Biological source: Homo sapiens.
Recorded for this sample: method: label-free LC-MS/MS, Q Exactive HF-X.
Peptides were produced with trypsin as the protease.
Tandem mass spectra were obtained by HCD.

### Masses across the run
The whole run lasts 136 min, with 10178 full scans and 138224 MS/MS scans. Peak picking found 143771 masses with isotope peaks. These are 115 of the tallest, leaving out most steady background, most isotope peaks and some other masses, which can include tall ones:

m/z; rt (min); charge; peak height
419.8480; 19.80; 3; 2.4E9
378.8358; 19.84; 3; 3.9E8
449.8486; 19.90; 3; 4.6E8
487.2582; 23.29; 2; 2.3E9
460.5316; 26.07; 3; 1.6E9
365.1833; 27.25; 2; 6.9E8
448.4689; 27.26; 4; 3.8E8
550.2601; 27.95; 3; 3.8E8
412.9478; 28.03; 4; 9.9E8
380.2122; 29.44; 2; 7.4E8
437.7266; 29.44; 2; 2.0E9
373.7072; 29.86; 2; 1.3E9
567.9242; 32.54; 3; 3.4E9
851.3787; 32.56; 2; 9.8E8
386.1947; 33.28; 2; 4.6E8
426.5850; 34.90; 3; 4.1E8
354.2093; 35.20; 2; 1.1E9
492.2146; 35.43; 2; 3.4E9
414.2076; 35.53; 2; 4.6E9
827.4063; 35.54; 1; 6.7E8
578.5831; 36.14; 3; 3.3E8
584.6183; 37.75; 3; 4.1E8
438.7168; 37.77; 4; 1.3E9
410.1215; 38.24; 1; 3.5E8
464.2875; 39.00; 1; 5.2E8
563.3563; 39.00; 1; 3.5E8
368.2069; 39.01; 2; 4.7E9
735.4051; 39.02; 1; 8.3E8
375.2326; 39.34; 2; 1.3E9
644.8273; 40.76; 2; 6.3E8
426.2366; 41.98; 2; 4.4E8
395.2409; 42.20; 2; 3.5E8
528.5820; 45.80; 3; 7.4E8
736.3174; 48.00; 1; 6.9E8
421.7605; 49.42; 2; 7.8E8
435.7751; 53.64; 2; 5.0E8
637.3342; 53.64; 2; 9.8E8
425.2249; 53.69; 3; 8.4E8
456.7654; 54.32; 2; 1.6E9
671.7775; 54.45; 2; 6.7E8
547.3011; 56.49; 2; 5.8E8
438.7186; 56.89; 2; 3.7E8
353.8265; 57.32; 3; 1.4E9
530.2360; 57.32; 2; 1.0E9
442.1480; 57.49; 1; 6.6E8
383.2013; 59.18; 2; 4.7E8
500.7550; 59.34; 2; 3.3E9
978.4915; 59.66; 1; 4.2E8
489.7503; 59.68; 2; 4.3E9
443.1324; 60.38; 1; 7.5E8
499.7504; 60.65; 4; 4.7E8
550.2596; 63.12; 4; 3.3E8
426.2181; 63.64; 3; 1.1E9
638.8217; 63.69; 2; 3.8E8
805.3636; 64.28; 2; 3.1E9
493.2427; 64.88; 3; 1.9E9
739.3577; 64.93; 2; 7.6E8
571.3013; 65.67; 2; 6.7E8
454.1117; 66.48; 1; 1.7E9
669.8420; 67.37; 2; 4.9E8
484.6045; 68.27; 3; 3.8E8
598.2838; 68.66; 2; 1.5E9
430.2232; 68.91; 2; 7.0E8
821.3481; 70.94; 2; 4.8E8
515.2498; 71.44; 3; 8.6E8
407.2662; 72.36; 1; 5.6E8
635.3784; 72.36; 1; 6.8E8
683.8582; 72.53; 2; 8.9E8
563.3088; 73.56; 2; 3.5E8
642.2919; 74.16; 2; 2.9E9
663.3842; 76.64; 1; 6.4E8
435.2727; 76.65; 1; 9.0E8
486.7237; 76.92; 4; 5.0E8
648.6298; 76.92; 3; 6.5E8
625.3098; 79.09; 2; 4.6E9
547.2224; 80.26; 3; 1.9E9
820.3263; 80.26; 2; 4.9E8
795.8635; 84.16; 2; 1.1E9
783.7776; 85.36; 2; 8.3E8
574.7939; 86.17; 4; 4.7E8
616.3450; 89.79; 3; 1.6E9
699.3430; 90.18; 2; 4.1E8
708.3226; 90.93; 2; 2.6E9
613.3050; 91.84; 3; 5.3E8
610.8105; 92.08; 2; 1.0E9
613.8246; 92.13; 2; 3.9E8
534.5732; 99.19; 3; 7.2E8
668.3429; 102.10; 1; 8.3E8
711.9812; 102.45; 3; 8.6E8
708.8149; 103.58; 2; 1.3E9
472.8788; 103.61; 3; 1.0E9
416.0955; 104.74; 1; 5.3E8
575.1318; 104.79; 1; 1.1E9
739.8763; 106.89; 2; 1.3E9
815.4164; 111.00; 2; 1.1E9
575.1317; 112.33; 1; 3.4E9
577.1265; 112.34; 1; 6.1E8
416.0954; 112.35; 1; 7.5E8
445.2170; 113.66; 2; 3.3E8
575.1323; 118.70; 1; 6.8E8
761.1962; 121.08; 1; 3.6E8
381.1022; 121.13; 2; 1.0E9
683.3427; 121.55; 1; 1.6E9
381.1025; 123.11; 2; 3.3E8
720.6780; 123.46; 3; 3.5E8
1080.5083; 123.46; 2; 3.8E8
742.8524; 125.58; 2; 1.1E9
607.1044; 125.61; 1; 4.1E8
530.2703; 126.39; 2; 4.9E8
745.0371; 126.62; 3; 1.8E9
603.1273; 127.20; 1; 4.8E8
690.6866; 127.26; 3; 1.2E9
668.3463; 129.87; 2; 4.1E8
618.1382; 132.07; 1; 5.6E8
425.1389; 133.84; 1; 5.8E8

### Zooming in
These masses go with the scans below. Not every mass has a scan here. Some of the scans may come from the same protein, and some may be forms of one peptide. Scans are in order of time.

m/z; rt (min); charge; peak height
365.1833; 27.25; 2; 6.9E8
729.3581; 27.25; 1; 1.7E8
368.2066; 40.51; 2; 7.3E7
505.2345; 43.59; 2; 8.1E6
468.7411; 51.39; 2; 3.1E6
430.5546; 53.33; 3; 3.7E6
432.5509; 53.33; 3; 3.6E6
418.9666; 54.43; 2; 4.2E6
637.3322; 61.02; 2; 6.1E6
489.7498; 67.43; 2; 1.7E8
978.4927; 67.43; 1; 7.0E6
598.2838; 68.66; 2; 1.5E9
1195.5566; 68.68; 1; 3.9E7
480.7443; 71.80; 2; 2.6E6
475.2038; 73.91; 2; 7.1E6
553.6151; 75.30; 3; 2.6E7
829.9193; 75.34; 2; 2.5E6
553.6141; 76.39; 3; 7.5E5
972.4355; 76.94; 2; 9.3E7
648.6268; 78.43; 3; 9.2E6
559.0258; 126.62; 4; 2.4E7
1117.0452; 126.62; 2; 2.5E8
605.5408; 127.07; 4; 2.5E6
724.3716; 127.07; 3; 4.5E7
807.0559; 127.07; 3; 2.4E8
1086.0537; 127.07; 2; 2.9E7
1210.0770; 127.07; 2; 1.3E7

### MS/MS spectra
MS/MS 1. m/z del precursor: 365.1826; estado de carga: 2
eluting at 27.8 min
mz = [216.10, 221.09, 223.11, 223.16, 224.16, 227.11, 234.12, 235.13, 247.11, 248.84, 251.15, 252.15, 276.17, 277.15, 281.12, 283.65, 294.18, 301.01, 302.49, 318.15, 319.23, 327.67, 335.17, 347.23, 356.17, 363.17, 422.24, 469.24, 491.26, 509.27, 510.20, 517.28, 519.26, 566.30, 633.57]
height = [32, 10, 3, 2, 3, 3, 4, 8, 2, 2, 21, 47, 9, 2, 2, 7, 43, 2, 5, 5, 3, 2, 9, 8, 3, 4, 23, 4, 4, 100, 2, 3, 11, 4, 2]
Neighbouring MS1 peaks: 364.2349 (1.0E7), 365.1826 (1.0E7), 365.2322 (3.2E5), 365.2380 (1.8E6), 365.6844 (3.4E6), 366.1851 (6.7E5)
Candidates:
#1 GYSGAFK, probability 90%
Fragment matches: 216.10 -> internal SGA, 221.09 -> b2, 276.17 -> y2-H2O, 277.15 -> y2-NH3, 294.18 -> y2, 327.67 -> y6-H2O++, 422.24 -> y4, 491.26 -> y5-H2O, 509.27 -> y5

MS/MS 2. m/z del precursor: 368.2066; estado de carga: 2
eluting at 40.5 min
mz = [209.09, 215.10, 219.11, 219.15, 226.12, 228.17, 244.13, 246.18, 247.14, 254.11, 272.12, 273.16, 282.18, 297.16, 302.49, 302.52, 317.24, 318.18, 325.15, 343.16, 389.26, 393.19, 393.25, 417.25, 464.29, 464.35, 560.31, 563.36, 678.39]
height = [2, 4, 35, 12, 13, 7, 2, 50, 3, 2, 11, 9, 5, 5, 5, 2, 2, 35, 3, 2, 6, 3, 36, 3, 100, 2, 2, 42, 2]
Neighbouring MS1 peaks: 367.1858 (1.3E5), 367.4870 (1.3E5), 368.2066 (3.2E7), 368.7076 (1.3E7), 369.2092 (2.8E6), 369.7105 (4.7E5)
Candidates:
#1 GDVAFVK, probability 99%
Fragment matches: 215.10 -> internal DV, 219.11 -> internal AF, 219.15 -> internal FV-CO, 228.17 -> y2-H2O, 244.13 -> a3, 246.18 -> y2, 247.14 -> internal FV, 254.11 -> b3-H2O, 272.12 -> b3, 282.18 -> y5++, 318.18 -> internal VAF, 325.15 -> b4-H2O, 343.16 -> b4, 393.25 -> y3, 417.25 -> internal VAFV, 464.29 -> y4, 563.36 -> y5, 678.39 -> y6

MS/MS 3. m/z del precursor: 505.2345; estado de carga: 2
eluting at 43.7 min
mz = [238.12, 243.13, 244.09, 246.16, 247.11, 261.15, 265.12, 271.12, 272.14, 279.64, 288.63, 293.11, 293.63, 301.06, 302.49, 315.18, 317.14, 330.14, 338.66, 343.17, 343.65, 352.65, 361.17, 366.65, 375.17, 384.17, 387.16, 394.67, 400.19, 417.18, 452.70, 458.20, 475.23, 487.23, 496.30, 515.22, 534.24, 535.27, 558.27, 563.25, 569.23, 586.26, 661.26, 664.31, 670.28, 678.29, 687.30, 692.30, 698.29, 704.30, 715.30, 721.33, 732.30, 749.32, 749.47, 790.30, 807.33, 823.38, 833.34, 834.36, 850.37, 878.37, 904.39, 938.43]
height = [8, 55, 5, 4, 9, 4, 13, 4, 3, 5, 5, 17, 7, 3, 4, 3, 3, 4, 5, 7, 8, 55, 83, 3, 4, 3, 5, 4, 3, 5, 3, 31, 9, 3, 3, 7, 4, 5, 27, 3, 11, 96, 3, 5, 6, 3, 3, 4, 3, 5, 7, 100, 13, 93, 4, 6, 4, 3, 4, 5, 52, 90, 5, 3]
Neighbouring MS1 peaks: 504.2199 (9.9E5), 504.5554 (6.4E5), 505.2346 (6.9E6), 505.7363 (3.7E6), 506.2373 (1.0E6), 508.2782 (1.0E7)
Candidates:
#1 ADRDQYEL, probability 99%
Fragment matches: 243.13 -> y2-H2O, 244.09 -> internal DQ, 261.15 -> y2, 265.12 -> internal YE-CO, 272.14 -> internal DR, 293.11 -> internal YE, 293.63 -> b5++, 315.18 -> a3, 343.17 -> b3, 366.65 -> b6-NH3++, 375.17 -> b6++, 387.16 -> internal DRD, 400.19 -> internal RDQ, 458.20 -> b4, 515.22 -> internal DRDQ, 558.27 -> a5, 569.23 -> b5-NH3, 586.26 -> b5, 721.33 -> a6, 732.30 -> b6-NH3, 749.32 -> b6, 850.37 -> a7, 878.37 -> b7, 938.43 -> y7

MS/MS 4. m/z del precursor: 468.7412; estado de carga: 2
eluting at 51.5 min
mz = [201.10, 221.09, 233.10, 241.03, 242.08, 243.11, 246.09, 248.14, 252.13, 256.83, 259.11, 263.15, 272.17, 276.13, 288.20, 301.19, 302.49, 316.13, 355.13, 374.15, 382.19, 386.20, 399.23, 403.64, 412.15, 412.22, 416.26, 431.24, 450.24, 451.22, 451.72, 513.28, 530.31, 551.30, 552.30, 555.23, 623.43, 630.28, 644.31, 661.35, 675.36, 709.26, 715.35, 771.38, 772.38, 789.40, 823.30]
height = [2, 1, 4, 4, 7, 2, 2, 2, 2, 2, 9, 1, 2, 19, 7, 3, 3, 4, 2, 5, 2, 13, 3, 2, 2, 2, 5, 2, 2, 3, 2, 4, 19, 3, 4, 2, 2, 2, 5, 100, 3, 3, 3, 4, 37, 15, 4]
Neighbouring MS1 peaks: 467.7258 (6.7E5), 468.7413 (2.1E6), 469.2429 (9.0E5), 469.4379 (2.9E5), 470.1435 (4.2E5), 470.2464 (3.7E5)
Candidates:
#1 FQMNQLR, probability 99%
Fragment matches: 243.11 -> internal NQ, 246.09 -> internal MN, 248.14 -> a2, 259.11 -> b2-NH3, 276.13 -> b2, 288.20 -> y2, 374.15 -> internal QMN, 399.23 -> y3-NH3, 416.26 -> y3, 513.28 -> y4-NH3, 530.31 -> y4, 644.31 -> y5-NH3, 661.35 -> y5, 772.38 -> y6-NH3, 789.40 -> y6

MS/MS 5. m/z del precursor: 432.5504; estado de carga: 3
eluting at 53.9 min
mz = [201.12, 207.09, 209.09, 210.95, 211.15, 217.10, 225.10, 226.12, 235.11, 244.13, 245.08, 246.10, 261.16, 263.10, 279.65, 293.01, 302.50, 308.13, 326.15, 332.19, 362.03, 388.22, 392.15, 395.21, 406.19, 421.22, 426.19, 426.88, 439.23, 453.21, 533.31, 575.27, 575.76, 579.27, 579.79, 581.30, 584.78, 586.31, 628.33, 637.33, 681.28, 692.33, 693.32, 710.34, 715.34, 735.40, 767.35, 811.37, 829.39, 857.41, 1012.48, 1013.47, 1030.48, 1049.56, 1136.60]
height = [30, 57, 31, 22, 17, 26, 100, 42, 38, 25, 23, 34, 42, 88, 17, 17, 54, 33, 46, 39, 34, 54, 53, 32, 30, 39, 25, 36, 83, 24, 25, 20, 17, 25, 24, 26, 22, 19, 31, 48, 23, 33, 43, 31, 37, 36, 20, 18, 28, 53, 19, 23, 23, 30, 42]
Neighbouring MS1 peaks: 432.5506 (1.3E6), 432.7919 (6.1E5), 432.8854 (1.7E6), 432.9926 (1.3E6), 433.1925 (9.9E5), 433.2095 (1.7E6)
Candidates: none found

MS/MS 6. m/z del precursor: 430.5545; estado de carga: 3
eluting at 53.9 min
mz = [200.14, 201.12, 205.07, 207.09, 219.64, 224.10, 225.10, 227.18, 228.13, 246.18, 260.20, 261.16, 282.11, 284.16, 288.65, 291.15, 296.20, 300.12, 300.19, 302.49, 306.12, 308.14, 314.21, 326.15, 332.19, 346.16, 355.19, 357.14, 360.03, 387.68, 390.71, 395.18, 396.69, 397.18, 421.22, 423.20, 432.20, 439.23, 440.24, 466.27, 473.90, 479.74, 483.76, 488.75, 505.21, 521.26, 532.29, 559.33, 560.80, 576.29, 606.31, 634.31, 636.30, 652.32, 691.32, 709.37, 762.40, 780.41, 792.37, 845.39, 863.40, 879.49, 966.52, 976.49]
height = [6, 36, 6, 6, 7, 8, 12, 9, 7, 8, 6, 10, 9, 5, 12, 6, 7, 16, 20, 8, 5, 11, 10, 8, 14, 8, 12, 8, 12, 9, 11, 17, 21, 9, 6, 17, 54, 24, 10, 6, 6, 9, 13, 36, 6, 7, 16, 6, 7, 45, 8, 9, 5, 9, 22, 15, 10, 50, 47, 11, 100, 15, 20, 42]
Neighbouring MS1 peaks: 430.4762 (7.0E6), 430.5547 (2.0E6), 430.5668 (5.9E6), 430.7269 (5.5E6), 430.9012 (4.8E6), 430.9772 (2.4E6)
Candidates: unassigned

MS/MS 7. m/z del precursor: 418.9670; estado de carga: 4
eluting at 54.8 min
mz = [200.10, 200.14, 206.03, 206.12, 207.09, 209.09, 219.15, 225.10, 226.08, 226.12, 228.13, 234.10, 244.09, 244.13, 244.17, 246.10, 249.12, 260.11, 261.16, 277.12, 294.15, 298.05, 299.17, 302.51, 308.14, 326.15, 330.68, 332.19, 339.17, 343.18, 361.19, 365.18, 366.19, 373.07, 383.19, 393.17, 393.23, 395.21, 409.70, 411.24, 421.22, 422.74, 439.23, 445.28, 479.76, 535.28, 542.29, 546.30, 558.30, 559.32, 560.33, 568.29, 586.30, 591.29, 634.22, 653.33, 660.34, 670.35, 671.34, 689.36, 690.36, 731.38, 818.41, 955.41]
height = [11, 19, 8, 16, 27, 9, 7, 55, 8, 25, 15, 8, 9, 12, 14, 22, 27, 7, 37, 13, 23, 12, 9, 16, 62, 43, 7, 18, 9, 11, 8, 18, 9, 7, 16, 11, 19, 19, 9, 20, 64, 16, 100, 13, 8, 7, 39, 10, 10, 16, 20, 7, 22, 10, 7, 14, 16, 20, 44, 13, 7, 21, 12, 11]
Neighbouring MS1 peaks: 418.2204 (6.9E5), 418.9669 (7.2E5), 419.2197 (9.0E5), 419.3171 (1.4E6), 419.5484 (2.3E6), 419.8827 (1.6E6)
Candidates:
#1 HSTIFENLANK[Carbamidomethyl]ADR, probability 75%
#2 anything else, probability 25%
Fragment matches: 200.14 -> internal NL-CO, 207.09 -> b2-H2O, 225.10 -> b2, 226.08 -> internal EN-H2O, 228.13 -> internal NL, 244.09 -> internal EN, 249.12 -> internal FE-CO, 277.12 -> internal FE, 299.17 -> internal NLA, 308.14 -> b3-H2O, 326.15 -> b3, 330.68 -> y5++, 343.18 -> y3-H2O, 361.19 -> y3, 366.19 -> y6++, 411.24 -> a4, 421.22 -> b4-H2O, 422.74 -> y7++, 439.23 -> b4, 479.76 -> y8++, 546.30 -> y4, 558.30 -> a5, 568.29 -> b5-H2O, 586.30 -> b5, 660.34 -> y5, 731.38 -> y6

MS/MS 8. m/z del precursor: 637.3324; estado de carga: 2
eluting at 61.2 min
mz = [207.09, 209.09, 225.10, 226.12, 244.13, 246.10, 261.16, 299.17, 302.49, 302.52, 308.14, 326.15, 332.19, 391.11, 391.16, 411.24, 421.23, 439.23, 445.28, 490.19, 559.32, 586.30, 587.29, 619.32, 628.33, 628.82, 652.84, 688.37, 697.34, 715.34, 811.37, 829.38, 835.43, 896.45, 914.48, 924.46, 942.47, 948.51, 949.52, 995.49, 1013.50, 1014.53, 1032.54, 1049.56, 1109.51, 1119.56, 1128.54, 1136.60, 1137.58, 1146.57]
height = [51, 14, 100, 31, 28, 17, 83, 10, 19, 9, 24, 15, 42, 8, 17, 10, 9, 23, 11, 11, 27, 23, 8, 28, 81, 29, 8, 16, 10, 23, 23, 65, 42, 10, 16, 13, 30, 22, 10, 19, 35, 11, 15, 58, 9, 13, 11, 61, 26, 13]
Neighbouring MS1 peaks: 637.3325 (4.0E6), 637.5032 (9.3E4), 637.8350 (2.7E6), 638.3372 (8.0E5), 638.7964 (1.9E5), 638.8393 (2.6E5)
Candidates:
#1 HSTIFENLANK, probability 99%
Fragment matches: 207.09 -> b2-H2O, 225.10 -> b2, 244.13 -> y2-NH3, 261.16 -> y2, 299.17 -> internal NLA, 308.14 -> b3-H2O, 326.15 -> b3, 332.19 -> y3, 391.16 -> internal FEN, 411.24 -> a4, 421.23 -> b4-H2O, 439.23 -> b4, 445.28 -> y4, 559.32 -> y5, 586.30 -> b5, 628.33 -> precursor-H2O++, 628.82 -> precursor-NH3++, 688.37 -> y6, 697.34 -> b6-H2O, 715.34 -> b6, 811.37 -> b7-H2O, 829.38 -> b7, 835.43 -> y7, 914.48 -> a8, 924.46 -> b8-H2O, 942.47 -> b8, 948.51 -> y8, 995.49 -> b9-H2O, 1013.50 -> b9, 1032.54 -> y9-NH3, 1049.56 -> y9, 1119.56 -> y10-NH3, 1136.60 -> y10

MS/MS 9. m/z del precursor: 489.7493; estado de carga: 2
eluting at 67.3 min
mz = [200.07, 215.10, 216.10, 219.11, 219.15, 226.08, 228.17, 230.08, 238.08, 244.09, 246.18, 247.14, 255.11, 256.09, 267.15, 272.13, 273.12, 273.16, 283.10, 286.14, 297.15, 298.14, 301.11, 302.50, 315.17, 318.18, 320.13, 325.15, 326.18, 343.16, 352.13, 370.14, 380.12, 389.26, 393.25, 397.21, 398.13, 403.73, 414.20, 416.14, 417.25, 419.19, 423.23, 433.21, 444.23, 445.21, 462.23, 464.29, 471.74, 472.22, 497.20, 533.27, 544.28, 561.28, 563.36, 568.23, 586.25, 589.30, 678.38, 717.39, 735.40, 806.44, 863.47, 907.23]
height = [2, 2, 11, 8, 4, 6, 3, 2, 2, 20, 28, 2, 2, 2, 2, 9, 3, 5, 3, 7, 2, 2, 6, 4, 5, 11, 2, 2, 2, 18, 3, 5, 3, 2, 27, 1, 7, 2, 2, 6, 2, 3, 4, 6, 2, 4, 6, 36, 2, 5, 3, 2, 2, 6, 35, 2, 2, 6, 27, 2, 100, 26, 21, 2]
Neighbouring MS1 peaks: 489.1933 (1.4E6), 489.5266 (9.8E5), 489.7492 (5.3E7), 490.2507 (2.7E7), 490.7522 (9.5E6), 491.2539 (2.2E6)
Relative to scan 2, the neutral mass is about 243.09 Da heavier. Recurring here: scan 2's y2, y3, y4, y5 and y6. Moved by the same mass, divided by the ion's charge: scan 2's b4 to 586.25 (b7 here), y5++ to 403.73 (y8++ here).
Candidates:
#1 DGAGDVAFVK, probability 99%
Fragment matches: 215.10 -> internal DV, 216.10 -> a3, 219.11 -> internal AF, 219.15 -> internal FV-CO, 226.08 -> b3-H2O, 228.17 -> y2-H2O, 244.09 -> b3, 246.18 -> y2, 247.14 -> internal FV, 272.13 -> internal GDV, 283.10 -> b4-H2O, 286.14 -> internal DVA, 301.11 -> b4, 318.18 -> internal VAF, 343.16 -> internal AGDV, 393.25 -> y3, 398.13 -> b5-H2O, 403.73 -> y8++, 416.14 -> b5, 417.25 -> internal VAFV, 423.23 -> y9-H2O++, 433.21 -> internal DVAF, 464.29 -> y4, 497.20 -> b6-H2O, 563.36 -> y5, 568.23 -> b7-H2O, 586.25 -> b7, 678.38 -> y6, 717.39 -> y7-H2O, 735.40 -> y7, 806.44 -> y8, 863.47 -> y9

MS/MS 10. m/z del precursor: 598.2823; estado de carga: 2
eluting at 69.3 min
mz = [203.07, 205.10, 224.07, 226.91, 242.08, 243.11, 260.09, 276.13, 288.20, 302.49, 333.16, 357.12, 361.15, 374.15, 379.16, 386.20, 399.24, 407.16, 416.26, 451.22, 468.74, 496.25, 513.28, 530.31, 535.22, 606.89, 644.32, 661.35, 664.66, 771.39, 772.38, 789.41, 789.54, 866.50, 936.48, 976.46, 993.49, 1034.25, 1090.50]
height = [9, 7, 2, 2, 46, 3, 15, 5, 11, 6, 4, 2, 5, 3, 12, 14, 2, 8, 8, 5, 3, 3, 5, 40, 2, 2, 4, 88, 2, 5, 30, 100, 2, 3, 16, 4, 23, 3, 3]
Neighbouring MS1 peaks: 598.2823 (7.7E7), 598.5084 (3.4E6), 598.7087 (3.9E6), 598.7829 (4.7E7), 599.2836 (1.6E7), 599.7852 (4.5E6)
Compared with scan 4, this peptide measures about 259.08 Da heavier. Shared peaks include that scan's y2, y3, y4, y5 and y6. Shifted by that mass: that scan's b2 to 535.22 (b5 here).
Candidates:
#1 DSGFQMNQLR, probability 99%
Fragment matches: 203.07 -> b2, 205.10 -> internal GF, 242.08 -> b3-H2O, 243.11 -> internal NQ, 260.09 -> b3, 276.13 -> internal FQ, 288.20 -> y2, 333.16 -> internal GFQ, 374.15 -> internal QMN, 379.16 -> a4, 399.24 -> y3-NH3, 407.16 -> b4, 416.26 -> y3, 468.74 -> y7++, 513.28 -> y4-NH3, 530.31 -> y4, 535.22 -> b5, 644.32 -> y5-NH3, 661.35 -> y5, 772.38 -> y6-NH3, 789.41 -> y6, 936.48 -> y7, 976.46 -> y8-NH3, 993.49 -> y8

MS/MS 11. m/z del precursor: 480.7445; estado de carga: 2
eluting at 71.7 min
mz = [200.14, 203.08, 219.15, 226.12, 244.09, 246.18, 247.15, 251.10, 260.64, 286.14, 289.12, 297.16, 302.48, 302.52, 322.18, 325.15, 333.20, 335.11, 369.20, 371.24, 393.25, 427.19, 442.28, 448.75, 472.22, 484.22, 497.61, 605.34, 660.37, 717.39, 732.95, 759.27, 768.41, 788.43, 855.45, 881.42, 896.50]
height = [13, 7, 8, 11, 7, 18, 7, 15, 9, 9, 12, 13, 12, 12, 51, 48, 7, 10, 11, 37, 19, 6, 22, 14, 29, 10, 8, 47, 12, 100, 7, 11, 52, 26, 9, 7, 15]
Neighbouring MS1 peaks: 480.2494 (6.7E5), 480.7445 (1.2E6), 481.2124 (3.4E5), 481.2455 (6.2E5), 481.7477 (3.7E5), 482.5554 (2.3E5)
Relative to scan 9, this peptide measures about 18.01 Da lighter. Recurring here: scan 9's b3, y2 and y3. Moved by the same mass: that scan's y6 to 660.37, y7 to 717.39, y8 to 788.43.
Candidates:
#1 DGAGD[Dehydrated]VAFVK, probability 85%
#2 anything else, probability 15%
Fragment matches: 244.09 -> b3, 246.18 -> y2, 322.18 -> y6-NH3++, 325.15 -> internal AGD[Dehydrated]V, 393.25 -> y3, 660.37 -> y6, 717.39 -> y7, 788.43 -> y8

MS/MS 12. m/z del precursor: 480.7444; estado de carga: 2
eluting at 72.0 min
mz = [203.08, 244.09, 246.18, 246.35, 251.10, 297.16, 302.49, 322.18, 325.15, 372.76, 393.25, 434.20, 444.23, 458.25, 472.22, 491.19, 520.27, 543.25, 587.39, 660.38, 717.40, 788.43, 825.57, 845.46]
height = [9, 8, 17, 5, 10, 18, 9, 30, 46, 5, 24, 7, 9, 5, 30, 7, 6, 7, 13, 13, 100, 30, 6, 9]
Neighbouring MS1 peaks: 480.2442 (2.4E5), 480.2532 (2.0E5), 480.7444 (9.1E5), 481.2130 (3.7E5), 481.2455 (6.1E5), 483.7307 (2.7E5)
The same precursor as scan 11 and at about the same time. Shared peaks include scan 11's b3, y2, y3, y6, y7 and y8.
Candidates:
#1 DGAGD[Dehydrated]VAFVK, probability 85%
#2 anything else, probability 15%
Fragment matches: 244.09 -> b3, 246.18 -> y2, 322.18 -> y6-NH3++, 325.15 -> internal AGD[Dehydrated]V, 393.25 -> y3, 472.22 -> precursor-NH3++, 660.38 -> y6, 717.40 -> y7, 788.43 -> y8, 845.46 -> y9

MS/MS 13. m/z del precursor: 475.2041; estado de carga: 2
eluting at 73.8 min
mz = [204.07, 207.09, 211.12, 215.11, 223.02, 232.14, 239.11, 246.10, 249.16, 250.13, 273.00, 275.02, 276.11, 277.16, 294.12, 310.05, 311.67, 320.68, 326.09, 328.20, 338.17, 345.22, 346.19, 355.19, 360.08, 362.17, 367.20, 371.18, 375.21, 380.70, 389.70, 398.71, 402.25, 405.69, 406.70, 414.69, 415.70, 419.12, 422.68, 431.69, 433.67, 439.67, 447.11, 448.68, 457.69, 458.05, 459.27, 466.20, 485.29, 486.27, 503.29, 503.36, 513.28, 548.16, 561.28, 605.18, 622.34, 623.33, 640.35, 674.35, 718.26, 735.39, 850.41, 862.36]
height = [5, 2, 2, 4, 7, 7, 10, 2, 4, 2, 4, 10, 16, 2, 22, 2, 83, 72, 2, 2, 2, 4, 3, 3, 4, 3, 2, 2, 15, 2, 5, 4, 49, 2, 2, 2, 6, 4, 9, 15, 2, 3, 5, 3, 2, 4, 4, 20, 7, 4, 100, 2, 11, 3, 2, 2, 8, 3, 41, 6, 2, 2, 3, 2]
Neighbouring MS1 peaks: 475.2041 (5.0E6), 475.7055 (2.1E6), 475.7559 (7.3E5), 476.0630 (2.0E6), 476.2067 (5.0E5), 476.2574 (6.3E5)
Candidates:
#1 SC[Cysteinyl]HTGLGR, probability 90%
Fragment matches: 211.12 -> internal HT-CO, 215.11 -> y2-NH3, 232.14 -> y2, 239.11 -> internal HT, 310.05 -> b2, 311.67 -> y6-H2O++, 320.68 -> y6++, 328.20 -> y3-NH3, 345.22 -> y3, 360.08 -> internal C[Cysteinyl]H, 402.25 -> y4, 419.12 -> a3, 422.68 -> y7-H2O++, 431.69 -> y7++, 447.11 -> b3, 466.20 -> precursor-H2O++, 485.29 -> y5-H2O, 486.27 -> y5-NH3, 503.29 -> y5, 548.16 -> b4, 605.18 -> b5, 622.34 -> y6-H2O, 623.33 -> y6-NH3, 640.35 -> y6, 718.26 -> b6, 862.36 -> y7

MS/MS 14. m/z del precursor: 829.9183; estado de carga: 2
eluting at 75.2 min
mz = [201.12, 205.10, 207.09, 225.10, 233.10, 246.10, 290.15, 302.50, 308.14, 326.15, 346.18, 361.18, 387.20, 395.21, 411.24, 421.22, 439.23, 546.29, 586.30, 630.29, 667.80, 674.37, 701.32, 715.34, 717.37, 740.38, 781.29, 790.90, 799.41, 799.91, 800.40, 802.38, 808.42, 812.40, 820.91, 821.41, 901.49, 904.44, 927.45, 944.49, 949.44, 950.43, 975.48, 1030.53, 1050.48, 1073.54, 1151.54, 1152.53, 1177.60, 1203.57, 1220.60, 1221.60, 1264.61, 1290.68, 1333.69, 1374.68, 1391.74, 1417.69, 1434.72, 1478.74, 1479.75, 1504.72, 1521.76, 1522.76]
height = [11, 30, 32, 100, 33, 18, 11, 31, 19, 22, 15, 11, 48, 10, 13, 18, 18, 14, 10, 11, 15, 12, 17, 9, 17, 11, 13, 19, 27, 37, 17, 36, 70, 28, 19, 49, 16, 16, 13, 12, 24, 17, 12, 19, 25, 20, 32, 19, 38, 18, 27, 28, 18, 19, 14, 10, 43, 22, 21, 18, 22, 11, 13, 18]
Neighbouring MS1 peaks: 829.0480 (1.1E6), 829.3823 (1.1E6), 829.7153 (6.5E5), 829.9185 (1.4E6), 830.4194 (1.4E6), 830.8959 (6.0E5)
Relative to scan 8, the neutral mass is about 385.17 Da heavier. The peaks in common include that scan's b2, b3, b4, b5 and b6. Moved by the same mass: scan 8's y3 to 717.37 (y6 here), y5 to 944.49 (y8 here), y6 to 1073.54 (y9 here), y7 to 1220.60 (y10 here), y8 to 1333.69 (y11 here).
Candidates:
#1 HSTIFENLANK[Carbamyl]ADR, probability 90%
Fragment matches: 207.09 -> b2-H2O, 225.10 -> b2, 290.15 -> y2, 308.14 -> b3-H2O, 326.15 -> b3, 361.18 -> y3, 411.24 -> a4, 421.22 -> b4-H2O, 439.23 -> b4, 586.30 -> b5, 715.34 -> b6, 717.37 -> y6, 820.91 -> precursor-H2O++, 821.41 -> precursor-NH3++, 927.45 -> y8-NH3, 944.49 -> y8, 1073.54 -> y9, 1203.57 -> y10-NH3, 1220.60 -> y10, 1221.60 -> y10 M+1, 1333.69 -> y11, 1417.69 -> y12-NH3, 1434.72 -> y12, 1504.72 -> y13-NH3, 1521.76 -> y13, 1522.76 -> y13 M+1

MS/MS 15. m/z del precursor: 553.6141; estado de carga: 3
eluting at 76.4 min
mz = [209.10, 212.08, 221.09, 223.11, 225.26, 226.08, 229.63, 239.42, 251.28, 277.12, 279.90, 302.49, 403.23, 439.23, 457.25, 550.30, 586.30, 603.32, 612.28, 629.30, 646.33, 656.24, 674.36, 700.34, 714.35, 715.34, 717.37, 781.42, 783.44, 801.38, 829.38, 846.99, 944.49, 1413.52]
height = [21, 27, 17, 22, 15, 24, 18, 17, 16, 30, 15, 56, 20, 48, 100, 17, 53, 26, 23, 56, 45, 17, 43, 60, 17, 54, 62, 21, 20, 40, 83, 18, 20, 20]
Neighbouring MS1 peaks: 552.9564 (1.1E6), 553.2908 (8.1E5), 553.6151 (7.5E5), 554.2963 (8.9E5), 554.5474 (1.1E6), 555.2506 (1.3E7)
Candidates:
#1 HSTIFENLANK[Carbamyl]ADR, probability 40%
#2 anything else, probability 60%
Fragment matches: 277.12 -> internal FE, 439.23 -> b4, 586.30 -> b5, 629.30 -> y5-NH3, 646.33 -> y5, 700.34 -> y6-NH3, 715.34 -> b6, 717.37 -> y6, 829.38 -> b7, 944.49 -> y8

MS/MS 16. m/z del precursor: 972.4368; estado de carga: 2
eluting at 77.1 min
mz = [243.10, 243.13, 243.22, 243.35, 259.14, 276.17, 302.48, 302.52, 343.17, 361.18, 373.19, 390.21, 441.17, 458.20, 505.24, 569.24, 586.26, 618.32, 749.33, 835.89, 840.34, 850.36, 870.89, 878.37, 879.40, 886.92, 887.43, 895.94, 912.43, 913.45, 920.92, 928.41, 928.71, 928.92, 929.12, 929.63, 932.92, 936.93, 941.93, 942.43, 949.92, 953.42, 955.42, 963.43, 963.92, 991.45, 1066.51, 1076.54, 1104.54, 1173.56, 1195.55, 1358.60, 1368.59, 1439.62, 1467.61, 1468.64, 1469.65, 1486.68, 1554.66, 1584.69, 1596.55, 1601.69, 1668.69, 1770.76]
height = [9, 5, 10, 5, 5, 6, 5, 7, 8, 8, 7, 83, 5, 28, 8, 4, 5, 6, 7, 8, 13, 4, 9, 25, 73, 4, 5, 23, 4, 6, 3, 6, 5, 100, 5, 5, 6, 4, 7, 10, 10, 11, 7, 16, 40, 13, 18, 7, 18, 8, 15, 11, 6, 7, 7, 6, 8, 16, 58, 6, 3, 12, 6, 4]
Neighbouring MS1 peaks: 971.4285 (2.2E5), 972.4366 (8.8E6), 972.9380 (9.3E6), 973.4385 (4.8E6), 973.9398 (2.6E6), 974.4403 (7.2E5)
Against scan 3, the neutral mass is about 934.40 Da heavier. The peaks in common include scan 3's b3, b4, b5, b6 and b7. Shifted by that mass: scan 3's y2 to 1195.55 (y9 here).
Candidates:
#1 ADRDQYELLC[Cysteinyl]LDNTR, probability 90%
Fragment matches: 259.14 -> y2-NH3, 276.17 -> y2, 343.17 -> b3, 373.19 -> y3-NH3, 390.21 -> y3, 441.17 -> b4-NH3, 458.20 -> b4, 505.24 -> y4, 569.24 -> b5-NH3, 586.26 -> b5, 618.32 -> y5, 749.33 -> b6, 840.34 -> y6, 870.89 -> y13-NH3++, 878.37 -> b7, 879.40 -> y13++, 928.41 -> y14-NH3++, 936.93 -> y14++, 953.42 -> y7, 963.43 -> precursor-H2O++, 963.92 -> precursor-NH3++, 991.45 -> b8, 1066.51 -> y8, 1076.54 -> a9, 1104.54 -> b9, 1195.55 -> y9, 1358.60 -> y10, 1439.62 -> b11, 1468.64 -> y11-H2O, 1469.65 -> y11-NH3, 1486.68 -> y11, 1554.66 -> b12, 1584.69 -> y12-NH3, 1601.69 -> y12, 1668.69 -> b13

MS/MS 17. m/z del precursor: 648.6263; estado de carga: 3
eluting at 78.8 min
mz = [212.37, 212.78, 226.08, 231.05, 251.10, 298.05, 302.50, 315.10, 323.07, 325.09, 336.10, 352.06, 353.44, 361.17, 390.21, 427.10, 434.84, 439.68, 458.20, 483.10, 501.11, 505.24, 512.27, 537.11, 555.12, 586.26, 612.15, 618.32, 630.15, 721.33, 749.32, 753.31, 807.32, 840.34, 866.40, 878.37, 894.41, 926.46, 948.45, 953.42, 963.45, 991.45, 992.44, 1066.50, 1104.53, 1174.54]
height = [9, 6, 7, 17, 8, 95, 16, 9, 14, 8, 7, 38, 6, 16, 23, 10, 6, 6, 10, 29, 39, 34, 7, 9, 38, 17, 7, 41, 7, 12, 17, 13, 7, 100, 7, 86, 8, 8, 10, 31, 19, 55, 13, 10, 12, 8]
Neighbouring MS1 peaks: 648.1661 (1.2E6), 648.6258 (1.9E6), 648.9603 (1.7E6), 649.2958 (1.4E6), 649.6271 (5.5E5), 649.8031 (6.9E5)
The same neutral mass as scan 16, in a different charge state, but 2 min later. Recurring here: scan 16's b8, b9, y3, y4, y5, y6, y7 and y8.
Candidates:
#1 ADRDQYELLC[Cysteinyl]LDNTR, probability 90%
Fragment matches: 336.10 -> internal LC[Cysteinyl], 390.21 -> y3, 439.68 -> b7++, 458.20 -> b4, 505.24 -> y4, 586.26 -> b5, 618.32 -> y5, 749.32 -> b6, 840.34 -> y6, 878.37 -> b7, 953.42 -> y7, 991.45 -> b8, 1066.50 -> y8, 1104.53 -> b9

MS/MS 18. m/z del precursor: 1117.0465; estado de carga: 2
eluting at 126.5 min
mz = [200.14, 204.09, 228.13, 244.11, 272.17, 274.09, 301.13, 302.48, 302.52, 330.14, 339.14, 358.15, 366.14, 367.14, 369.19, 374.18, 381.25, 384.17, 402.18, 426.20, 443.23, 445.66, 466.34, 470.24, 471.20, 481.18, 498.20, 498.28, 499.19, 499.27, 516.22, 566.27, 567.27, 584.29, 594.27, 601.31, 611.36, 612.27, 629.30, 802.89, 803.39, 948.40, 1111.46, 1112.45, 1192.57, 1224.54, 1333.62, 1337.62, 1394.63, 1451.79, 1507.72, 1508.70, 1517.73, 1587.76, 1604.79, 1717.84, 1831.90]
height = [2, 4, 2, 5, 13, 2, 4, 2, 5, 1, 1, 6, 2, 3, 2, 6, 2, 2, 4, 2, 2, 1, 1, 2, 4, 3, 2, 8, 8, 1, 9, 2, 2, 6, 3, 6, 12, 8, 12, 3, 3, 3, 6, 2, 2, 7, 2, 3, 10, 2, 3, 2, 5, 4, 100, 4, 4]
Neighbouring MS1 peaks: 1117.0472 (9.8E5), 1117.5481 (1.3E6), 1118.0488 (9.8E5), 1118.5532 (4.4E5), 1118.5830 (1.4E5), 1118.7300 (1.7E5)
Candidates:
#1 SAGWNIPIGLLYC[Cysteinyl]DLPEPR, probability 85%
#2 anything else, probability 15%
Fragment matches: 200.14 -> internal NI-CO, 228.13 -> internal NI, 244.11 -> internal GW, 272.17 -> y2, 301.13 -> internal WN, 358.15 -> internal GWN, 374.18 -> a4, 381.25 -> internal IPIG, 384.17 -> b4-H2O, 402.18 -> b4, 498.28 -> y4, 499.19 -> b5-NH3, 516.22 -> b5, 601.31 -> a6, 611.36 -> y5, 612.27 -> b6-NH3, 629.30 -> b6, 802.89 -> y13++, 803.39 -> y13++ M+1, 948.40 -> y7, 1111.46 -> y8, 1224.54 -> y9, 1337.62 -> y10, 1394.63 -> y11, 1507.72 -> b13, 1587.76 -> y13-NH3, 1604.79 -> y13, 1717.84 -> y14, 1831.90 -> y15

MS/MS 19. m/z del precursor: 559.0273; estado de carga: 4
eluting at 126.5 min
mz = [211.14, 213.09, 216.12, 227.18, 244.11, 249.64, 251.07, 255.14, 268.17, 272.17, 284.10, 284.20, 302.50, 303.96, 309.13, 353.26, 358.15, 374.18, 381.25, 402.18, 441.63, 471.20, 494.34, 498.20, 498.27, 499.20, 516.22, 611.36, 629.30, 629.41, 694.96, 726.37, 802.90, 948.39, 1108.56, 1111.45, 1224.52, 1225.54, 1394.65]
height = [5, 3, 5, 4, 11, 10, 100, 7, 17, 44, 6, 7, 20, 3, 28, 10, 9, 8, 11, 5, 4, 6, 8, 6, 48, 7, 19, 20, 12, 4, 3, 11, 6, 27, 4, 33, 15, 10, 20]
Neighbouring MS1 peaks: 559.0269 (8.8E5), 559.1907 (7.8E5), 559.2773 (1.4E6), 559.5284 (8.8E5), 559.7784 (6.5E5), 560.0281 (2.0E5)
The same neutral mass as scan 18, in a different charge state and at about the same time. Shared peaks include that scan's y2, y4, y5, y7, y8, y9, y11 and y13++.
Candidates:
#1 SAGWNIPIGLLYC[Cysteinyl]DLPEPR, probability 90%
Fragment matches: 211.14 -> internal IP, 216.12 -> internal GW-CO, 227.18 -> internal LL, 244.11 -> internal GW, 249.64 -> y4++, 255.14 -> y2-NH3, 268.17 -> internal PIG, 272.17 -> y2, 284.20 -> internal IGL, 358.15 -> internal GWN, 374.18 -> a4, 381.25 -> internal IPIG, 402.18 -> b4, 494.34 -> internal PIGLL, 498.20 -> b5-H2O, 498.27 -> y4, 499.20 -> b5-NH3, 516.22 -> b5, 611.36 -> y5, 629.30 -> b6, 726.37 -> y6, 802.90 -> y13++, 948.39 -> y7, 1111.45 -> y8, 1224.52 -> y9, 1394.65 -> y11

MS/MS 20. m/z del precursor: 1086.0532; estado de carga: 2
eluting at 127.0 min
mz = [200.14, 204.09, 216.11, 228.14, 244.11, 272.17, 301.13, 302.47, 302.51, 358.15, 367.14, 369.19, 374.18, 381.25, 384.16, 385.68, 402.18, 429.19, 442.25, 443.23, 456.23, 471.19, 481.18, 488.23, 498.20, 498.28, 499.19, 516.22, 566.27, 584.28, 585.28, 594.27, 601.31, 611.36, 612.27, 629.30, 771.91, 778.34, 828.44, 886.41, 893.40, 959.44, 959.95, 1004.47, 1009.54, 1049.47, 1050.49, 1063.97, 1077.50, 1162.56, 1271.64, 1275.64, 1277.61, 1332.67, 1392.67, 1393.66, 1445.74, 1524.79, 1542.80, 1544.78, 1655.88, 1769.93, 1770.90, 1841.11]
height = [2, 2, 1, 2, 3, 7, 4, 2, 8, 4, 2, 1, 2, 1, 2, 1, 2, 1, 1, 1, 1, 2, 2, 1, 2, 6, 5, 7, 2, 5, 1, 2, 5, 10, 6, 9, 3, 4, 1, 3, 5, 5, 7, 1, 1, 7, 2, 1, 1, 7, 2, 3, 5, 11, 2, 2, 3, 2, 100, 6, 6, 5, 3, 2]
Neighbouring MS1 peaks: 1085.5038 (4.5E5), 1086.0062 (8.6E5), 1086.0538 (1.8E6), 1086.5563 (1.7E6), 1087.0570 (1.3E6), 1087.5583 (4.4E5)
Against scan 18, the neutral mass is about 61.99 Da lighter. Shared peaks include scan 18's b4, b5, b6, y2 and y5. Shifted by that mass: scan 18's b13 to 1445.74, y7 to 886.41, y8 to 1049.47, y9 to 1162.56, y10 to 1275.64.
Candidates:
#1 SAGWNIPIGLLYC[Carbamidomethyl]DLPEPR, probability 99%
Fragment matches: 200.14 -> internal NI-CO, 216.11 -> internal GW-CO, 228.14 -> internal NI, 244.11 -> internal GW, 272.17 -> y2, 301.13 -> internal WN, 358.15 -> internal GWN, 374.18 -> a4, 381.25 -> internal IPIG, 384.16 -> b4-H2O, 402.18 -> b4, 429.19 -> internal AGWN, 488.23 -> a5, 498.20 -> b5-H2O, 499.19 -> b5-NH3, 516.22 -> b5, 601.31 -> a6, 611.36 -> y5, 612.27 -> b6-NH3, 629.30 -> b6, 771.91 -> y13++, 828.44 -> y14++, 886.41 -> y7, 1009.54 -> b10, 1049.47 -> y8, 1162.56 -> y9, 1275.64 -> y10, 1332.67 -> y11, 1445.74 -> b13, 1524.79 -> y13-H2O, 1542.80 -> y13, 1655.88 -> y14, 1769.93 -> y15, 1770.90 -> b16

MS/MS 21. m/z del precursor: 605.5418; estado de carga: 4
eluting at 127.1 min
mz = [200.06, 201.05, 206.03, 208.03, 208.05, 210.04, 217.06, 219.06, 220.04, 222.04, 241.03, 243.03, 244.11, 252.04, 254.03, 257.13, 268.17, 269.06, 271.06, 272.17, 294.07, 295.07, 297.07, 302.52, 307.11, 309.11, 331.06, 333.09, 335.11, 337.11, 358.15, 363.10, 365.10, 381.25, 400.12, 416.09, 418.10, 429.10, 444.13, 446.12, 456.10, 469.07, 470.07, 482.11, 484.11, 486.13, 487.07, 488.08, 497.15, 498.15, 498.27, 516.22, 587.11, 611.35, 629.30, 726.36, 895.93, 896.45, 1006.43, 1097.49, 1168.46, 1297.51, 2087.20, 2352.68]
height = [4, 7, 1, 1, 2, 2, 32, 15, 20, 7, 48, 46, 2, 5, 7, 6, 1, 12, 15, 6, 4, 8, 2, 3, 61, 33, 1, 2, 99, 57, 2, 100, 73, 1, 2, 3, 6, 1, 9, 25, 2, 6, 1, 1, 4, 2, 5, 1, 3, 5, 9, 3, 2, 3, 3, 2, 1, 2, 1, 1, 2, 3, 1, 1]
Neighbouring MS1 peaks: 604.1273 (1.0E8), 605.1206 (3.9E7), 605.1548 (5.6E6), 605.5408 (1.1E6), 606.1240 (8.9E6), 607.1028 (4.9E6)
Candidates:
#1 SAGWNIPIGLLYC[Glutathione]DLPEPR, probability 35%
#2 anything else, probability 65%
Fragment matches: 272.17 -> y2, 498.27 -> y4, 516.22 -> b5, 611.35 -> y5, 629.30 -> b6, 726.36 -> b7, 895.93 -> y13++, 896.45 -> b9, 1297.51 -> y8

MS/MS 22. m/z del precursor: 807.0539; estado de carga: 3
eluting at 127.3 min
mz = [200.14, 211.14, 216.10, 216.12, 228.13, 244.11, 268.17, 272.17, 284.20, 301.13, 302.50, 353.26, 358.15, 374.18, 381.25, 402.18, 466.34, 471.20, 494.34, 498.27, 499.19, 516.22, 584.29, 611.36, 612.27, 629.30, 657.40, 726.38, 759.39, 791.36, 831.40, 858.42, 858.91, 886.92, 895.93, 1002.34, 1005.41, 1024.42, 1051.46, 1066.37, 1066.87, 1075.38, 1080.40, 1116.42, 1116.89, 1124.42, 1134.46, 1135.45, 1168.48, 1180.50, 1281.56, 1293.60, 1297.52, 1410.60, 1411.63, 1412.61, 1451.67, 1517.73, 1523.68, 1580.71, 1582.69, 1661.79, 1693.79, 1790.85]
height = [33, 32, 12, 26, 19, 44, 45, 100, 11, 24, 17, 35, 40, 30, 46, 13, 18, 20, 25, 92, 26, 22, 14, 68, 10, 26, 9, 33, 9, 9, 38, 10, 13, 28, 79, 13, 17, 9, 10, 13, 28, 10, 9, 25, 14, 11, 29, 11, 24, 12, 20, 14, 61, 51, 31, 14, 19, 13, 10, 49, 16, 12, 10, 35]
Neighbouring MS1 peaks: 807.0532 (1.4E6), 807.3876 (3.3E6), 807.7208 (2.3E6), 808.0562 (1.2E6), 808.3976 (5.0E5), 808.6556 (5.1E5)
Relative to scan 20, this peptide measures about 248.05 Da heavier. Recurring here: scan 20's b4, b5, b6, y2 and y5. Shifted by that mass: scan 20's b13 to 1693.79, y7 to 1134.46, y8 to 1297.52, y9 to 1410.60, y10 to 1523.68.
Candidates:
#1 SAGWNIPIGLLYC[Glutathione]DLPEPR, probability 90%
Fragment matches: 200.14 -> internal NI-CO, 211.14 -> internal IP, 216.10 -> b3, 228.13 -> internal NI, 244.11 -> internal GW, 268.17 -> internal PIG, 272.17 -> y2, 284.20 -> internal IGL, 301.13 -> internal WN, 358.15 -> internal GWN, 374.18 -> a4, 381.25 -> internal IPIG, 402.18 -> b4, 494.34 -> internal PIGLL, 498.27 -> y4, 499.19 -> b5-NH3, 516.22 -> b5, 611.36 -> y5, 629.30 -> b6, 657.40 -> internal PIGLLY, 726.38 -> y6, 886.92 -> y13-H2O++, 895.93 -> y13++, 1134.46 -> y7, 1297.52 -> y8, 1410.60 -> y9, 1523.68 -> y10, 1580.71 -> y11, 1693.79 -> b13, 1790.85 -> y13

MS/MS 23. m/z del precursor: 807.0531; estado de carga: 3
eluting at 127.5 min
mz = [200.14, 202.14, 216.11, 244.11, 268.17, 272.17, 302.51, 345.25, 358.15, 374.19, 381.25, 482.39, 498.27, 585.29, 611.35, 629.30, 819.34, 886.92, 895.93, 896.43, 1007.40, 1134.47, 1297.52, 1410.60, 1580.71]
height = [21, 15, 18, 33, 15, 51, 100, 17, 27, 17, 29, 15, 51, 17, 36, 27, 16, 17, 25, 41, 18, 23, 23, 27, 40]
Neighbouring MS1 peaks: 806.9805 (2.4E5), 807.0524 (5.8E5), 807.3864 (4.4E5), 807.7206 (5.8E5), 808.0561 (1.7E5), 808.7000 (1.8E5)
Candidates:
#1 SAGWNIPIGLLYC[Glutathione]DLPEPR, probability 40%
#2 anything else, probability 60%
Fragment matches: 216.11 -> internal GW-CO, 244.11 -> internal GW, 268.17 -> internal PIG, 272.17 -> y2, 358.15 -> internal GWN, 381.25 -> internal IPIG, 498.27 -> y4, 611.35 -> y5, 629.30 -> b6, 886.92 -> y13-H2O++, 895.93 -> y13++, 896.43 -> y13++ M+1, 1297.52 -> y8, 1410.60 -> y9, 1580.71 -> y11

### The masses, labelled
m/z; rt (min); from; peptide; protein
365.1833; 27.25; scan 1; GYSGAFK; TF
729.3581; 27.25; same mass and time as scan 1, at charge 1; GYSGAFK; TF
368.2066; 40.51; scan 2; GDVAFVK; TF (or a close relative)
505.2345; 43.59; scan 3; ADRDQYEL; TF
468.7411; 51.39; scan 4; FQMNQLR; TF
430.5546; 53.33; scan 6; not assigned; -
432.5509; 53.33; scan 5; not assigned; -
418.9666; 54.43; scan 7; HSTIFENLANK[Carbamidomethyl]ADR (uncertain); TF, if the peptide is right
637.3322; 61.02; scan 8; HSTIFENLANK; TF
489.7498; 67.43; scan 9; DGAGDVAFVK; TF
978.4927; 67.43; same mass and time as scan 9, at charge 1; DGAGDVAFVK; TF
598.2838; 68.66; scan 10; DSGFQMNQLR; TF
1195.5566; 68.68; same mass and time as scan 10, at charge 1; DSGFQMNQLR; TF
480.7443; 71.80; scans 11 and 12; DGAGD[Dehydrated]VAFVK; TF
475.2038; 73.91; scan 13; SC[Cysteinyl]HTGLGR; TF
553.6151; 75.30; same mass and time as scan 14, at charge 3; HSTIFENLANK[Carbamyl]ADR; TF
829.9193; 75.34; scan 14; HSTIFENLANK[Carbamyl]ADR; TF
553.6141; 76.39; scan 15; HSTIFENLANK[Carbamyl]ADR (only a guess); TF, if the peptide is right
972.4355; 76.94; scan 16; ADRDQYELLC[Cysteinyl]LDNTR; TF
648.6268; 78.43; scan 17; ADRDQYELLC[Cysteinyl]LDNTR; TF
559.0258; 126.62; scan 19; SAGWNIPIGLLYC[Cysteinyl]DLPEPR; TF
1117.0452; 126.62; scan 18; SAGWNIPIGLLYC[Cysteinyl]DLPEPR; TF
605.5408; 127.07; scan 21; SAGWNIPIGLLYC[Glutathione]DLPEPR (only a guess); TF, if the peptide is right
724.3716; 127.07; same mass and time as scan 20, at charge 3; SAGWNIPIGLLYC[Carbamidomethyl]DLPEPR; TF
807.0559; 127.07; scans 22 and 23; SAGWNIPIGLLYC[Glutathione]DLPEPR; TF
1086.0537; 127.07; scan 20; SAGWNIPIGLLYC[Carbamidomethyl]DLPEPR; TF
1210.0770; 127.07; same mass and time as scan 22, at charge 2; SAGWNIPIGLLYC[Glutathione]DLPEPR; TF

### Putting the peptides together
- Scans 1, 2, 3, 4, 8, 9, 10, 11, 12, 13, 14, 16, 17, 18, 19, 20 and 22: 11 peptides of Serotransferrin (TF, P02787). These scans cover residues 123-132, 136-162, 206-212 and 216-251 of its 698 residues. 1 of the peptides could also come from a close relative. Scans 7, 15, 21 and 23 may belong here too.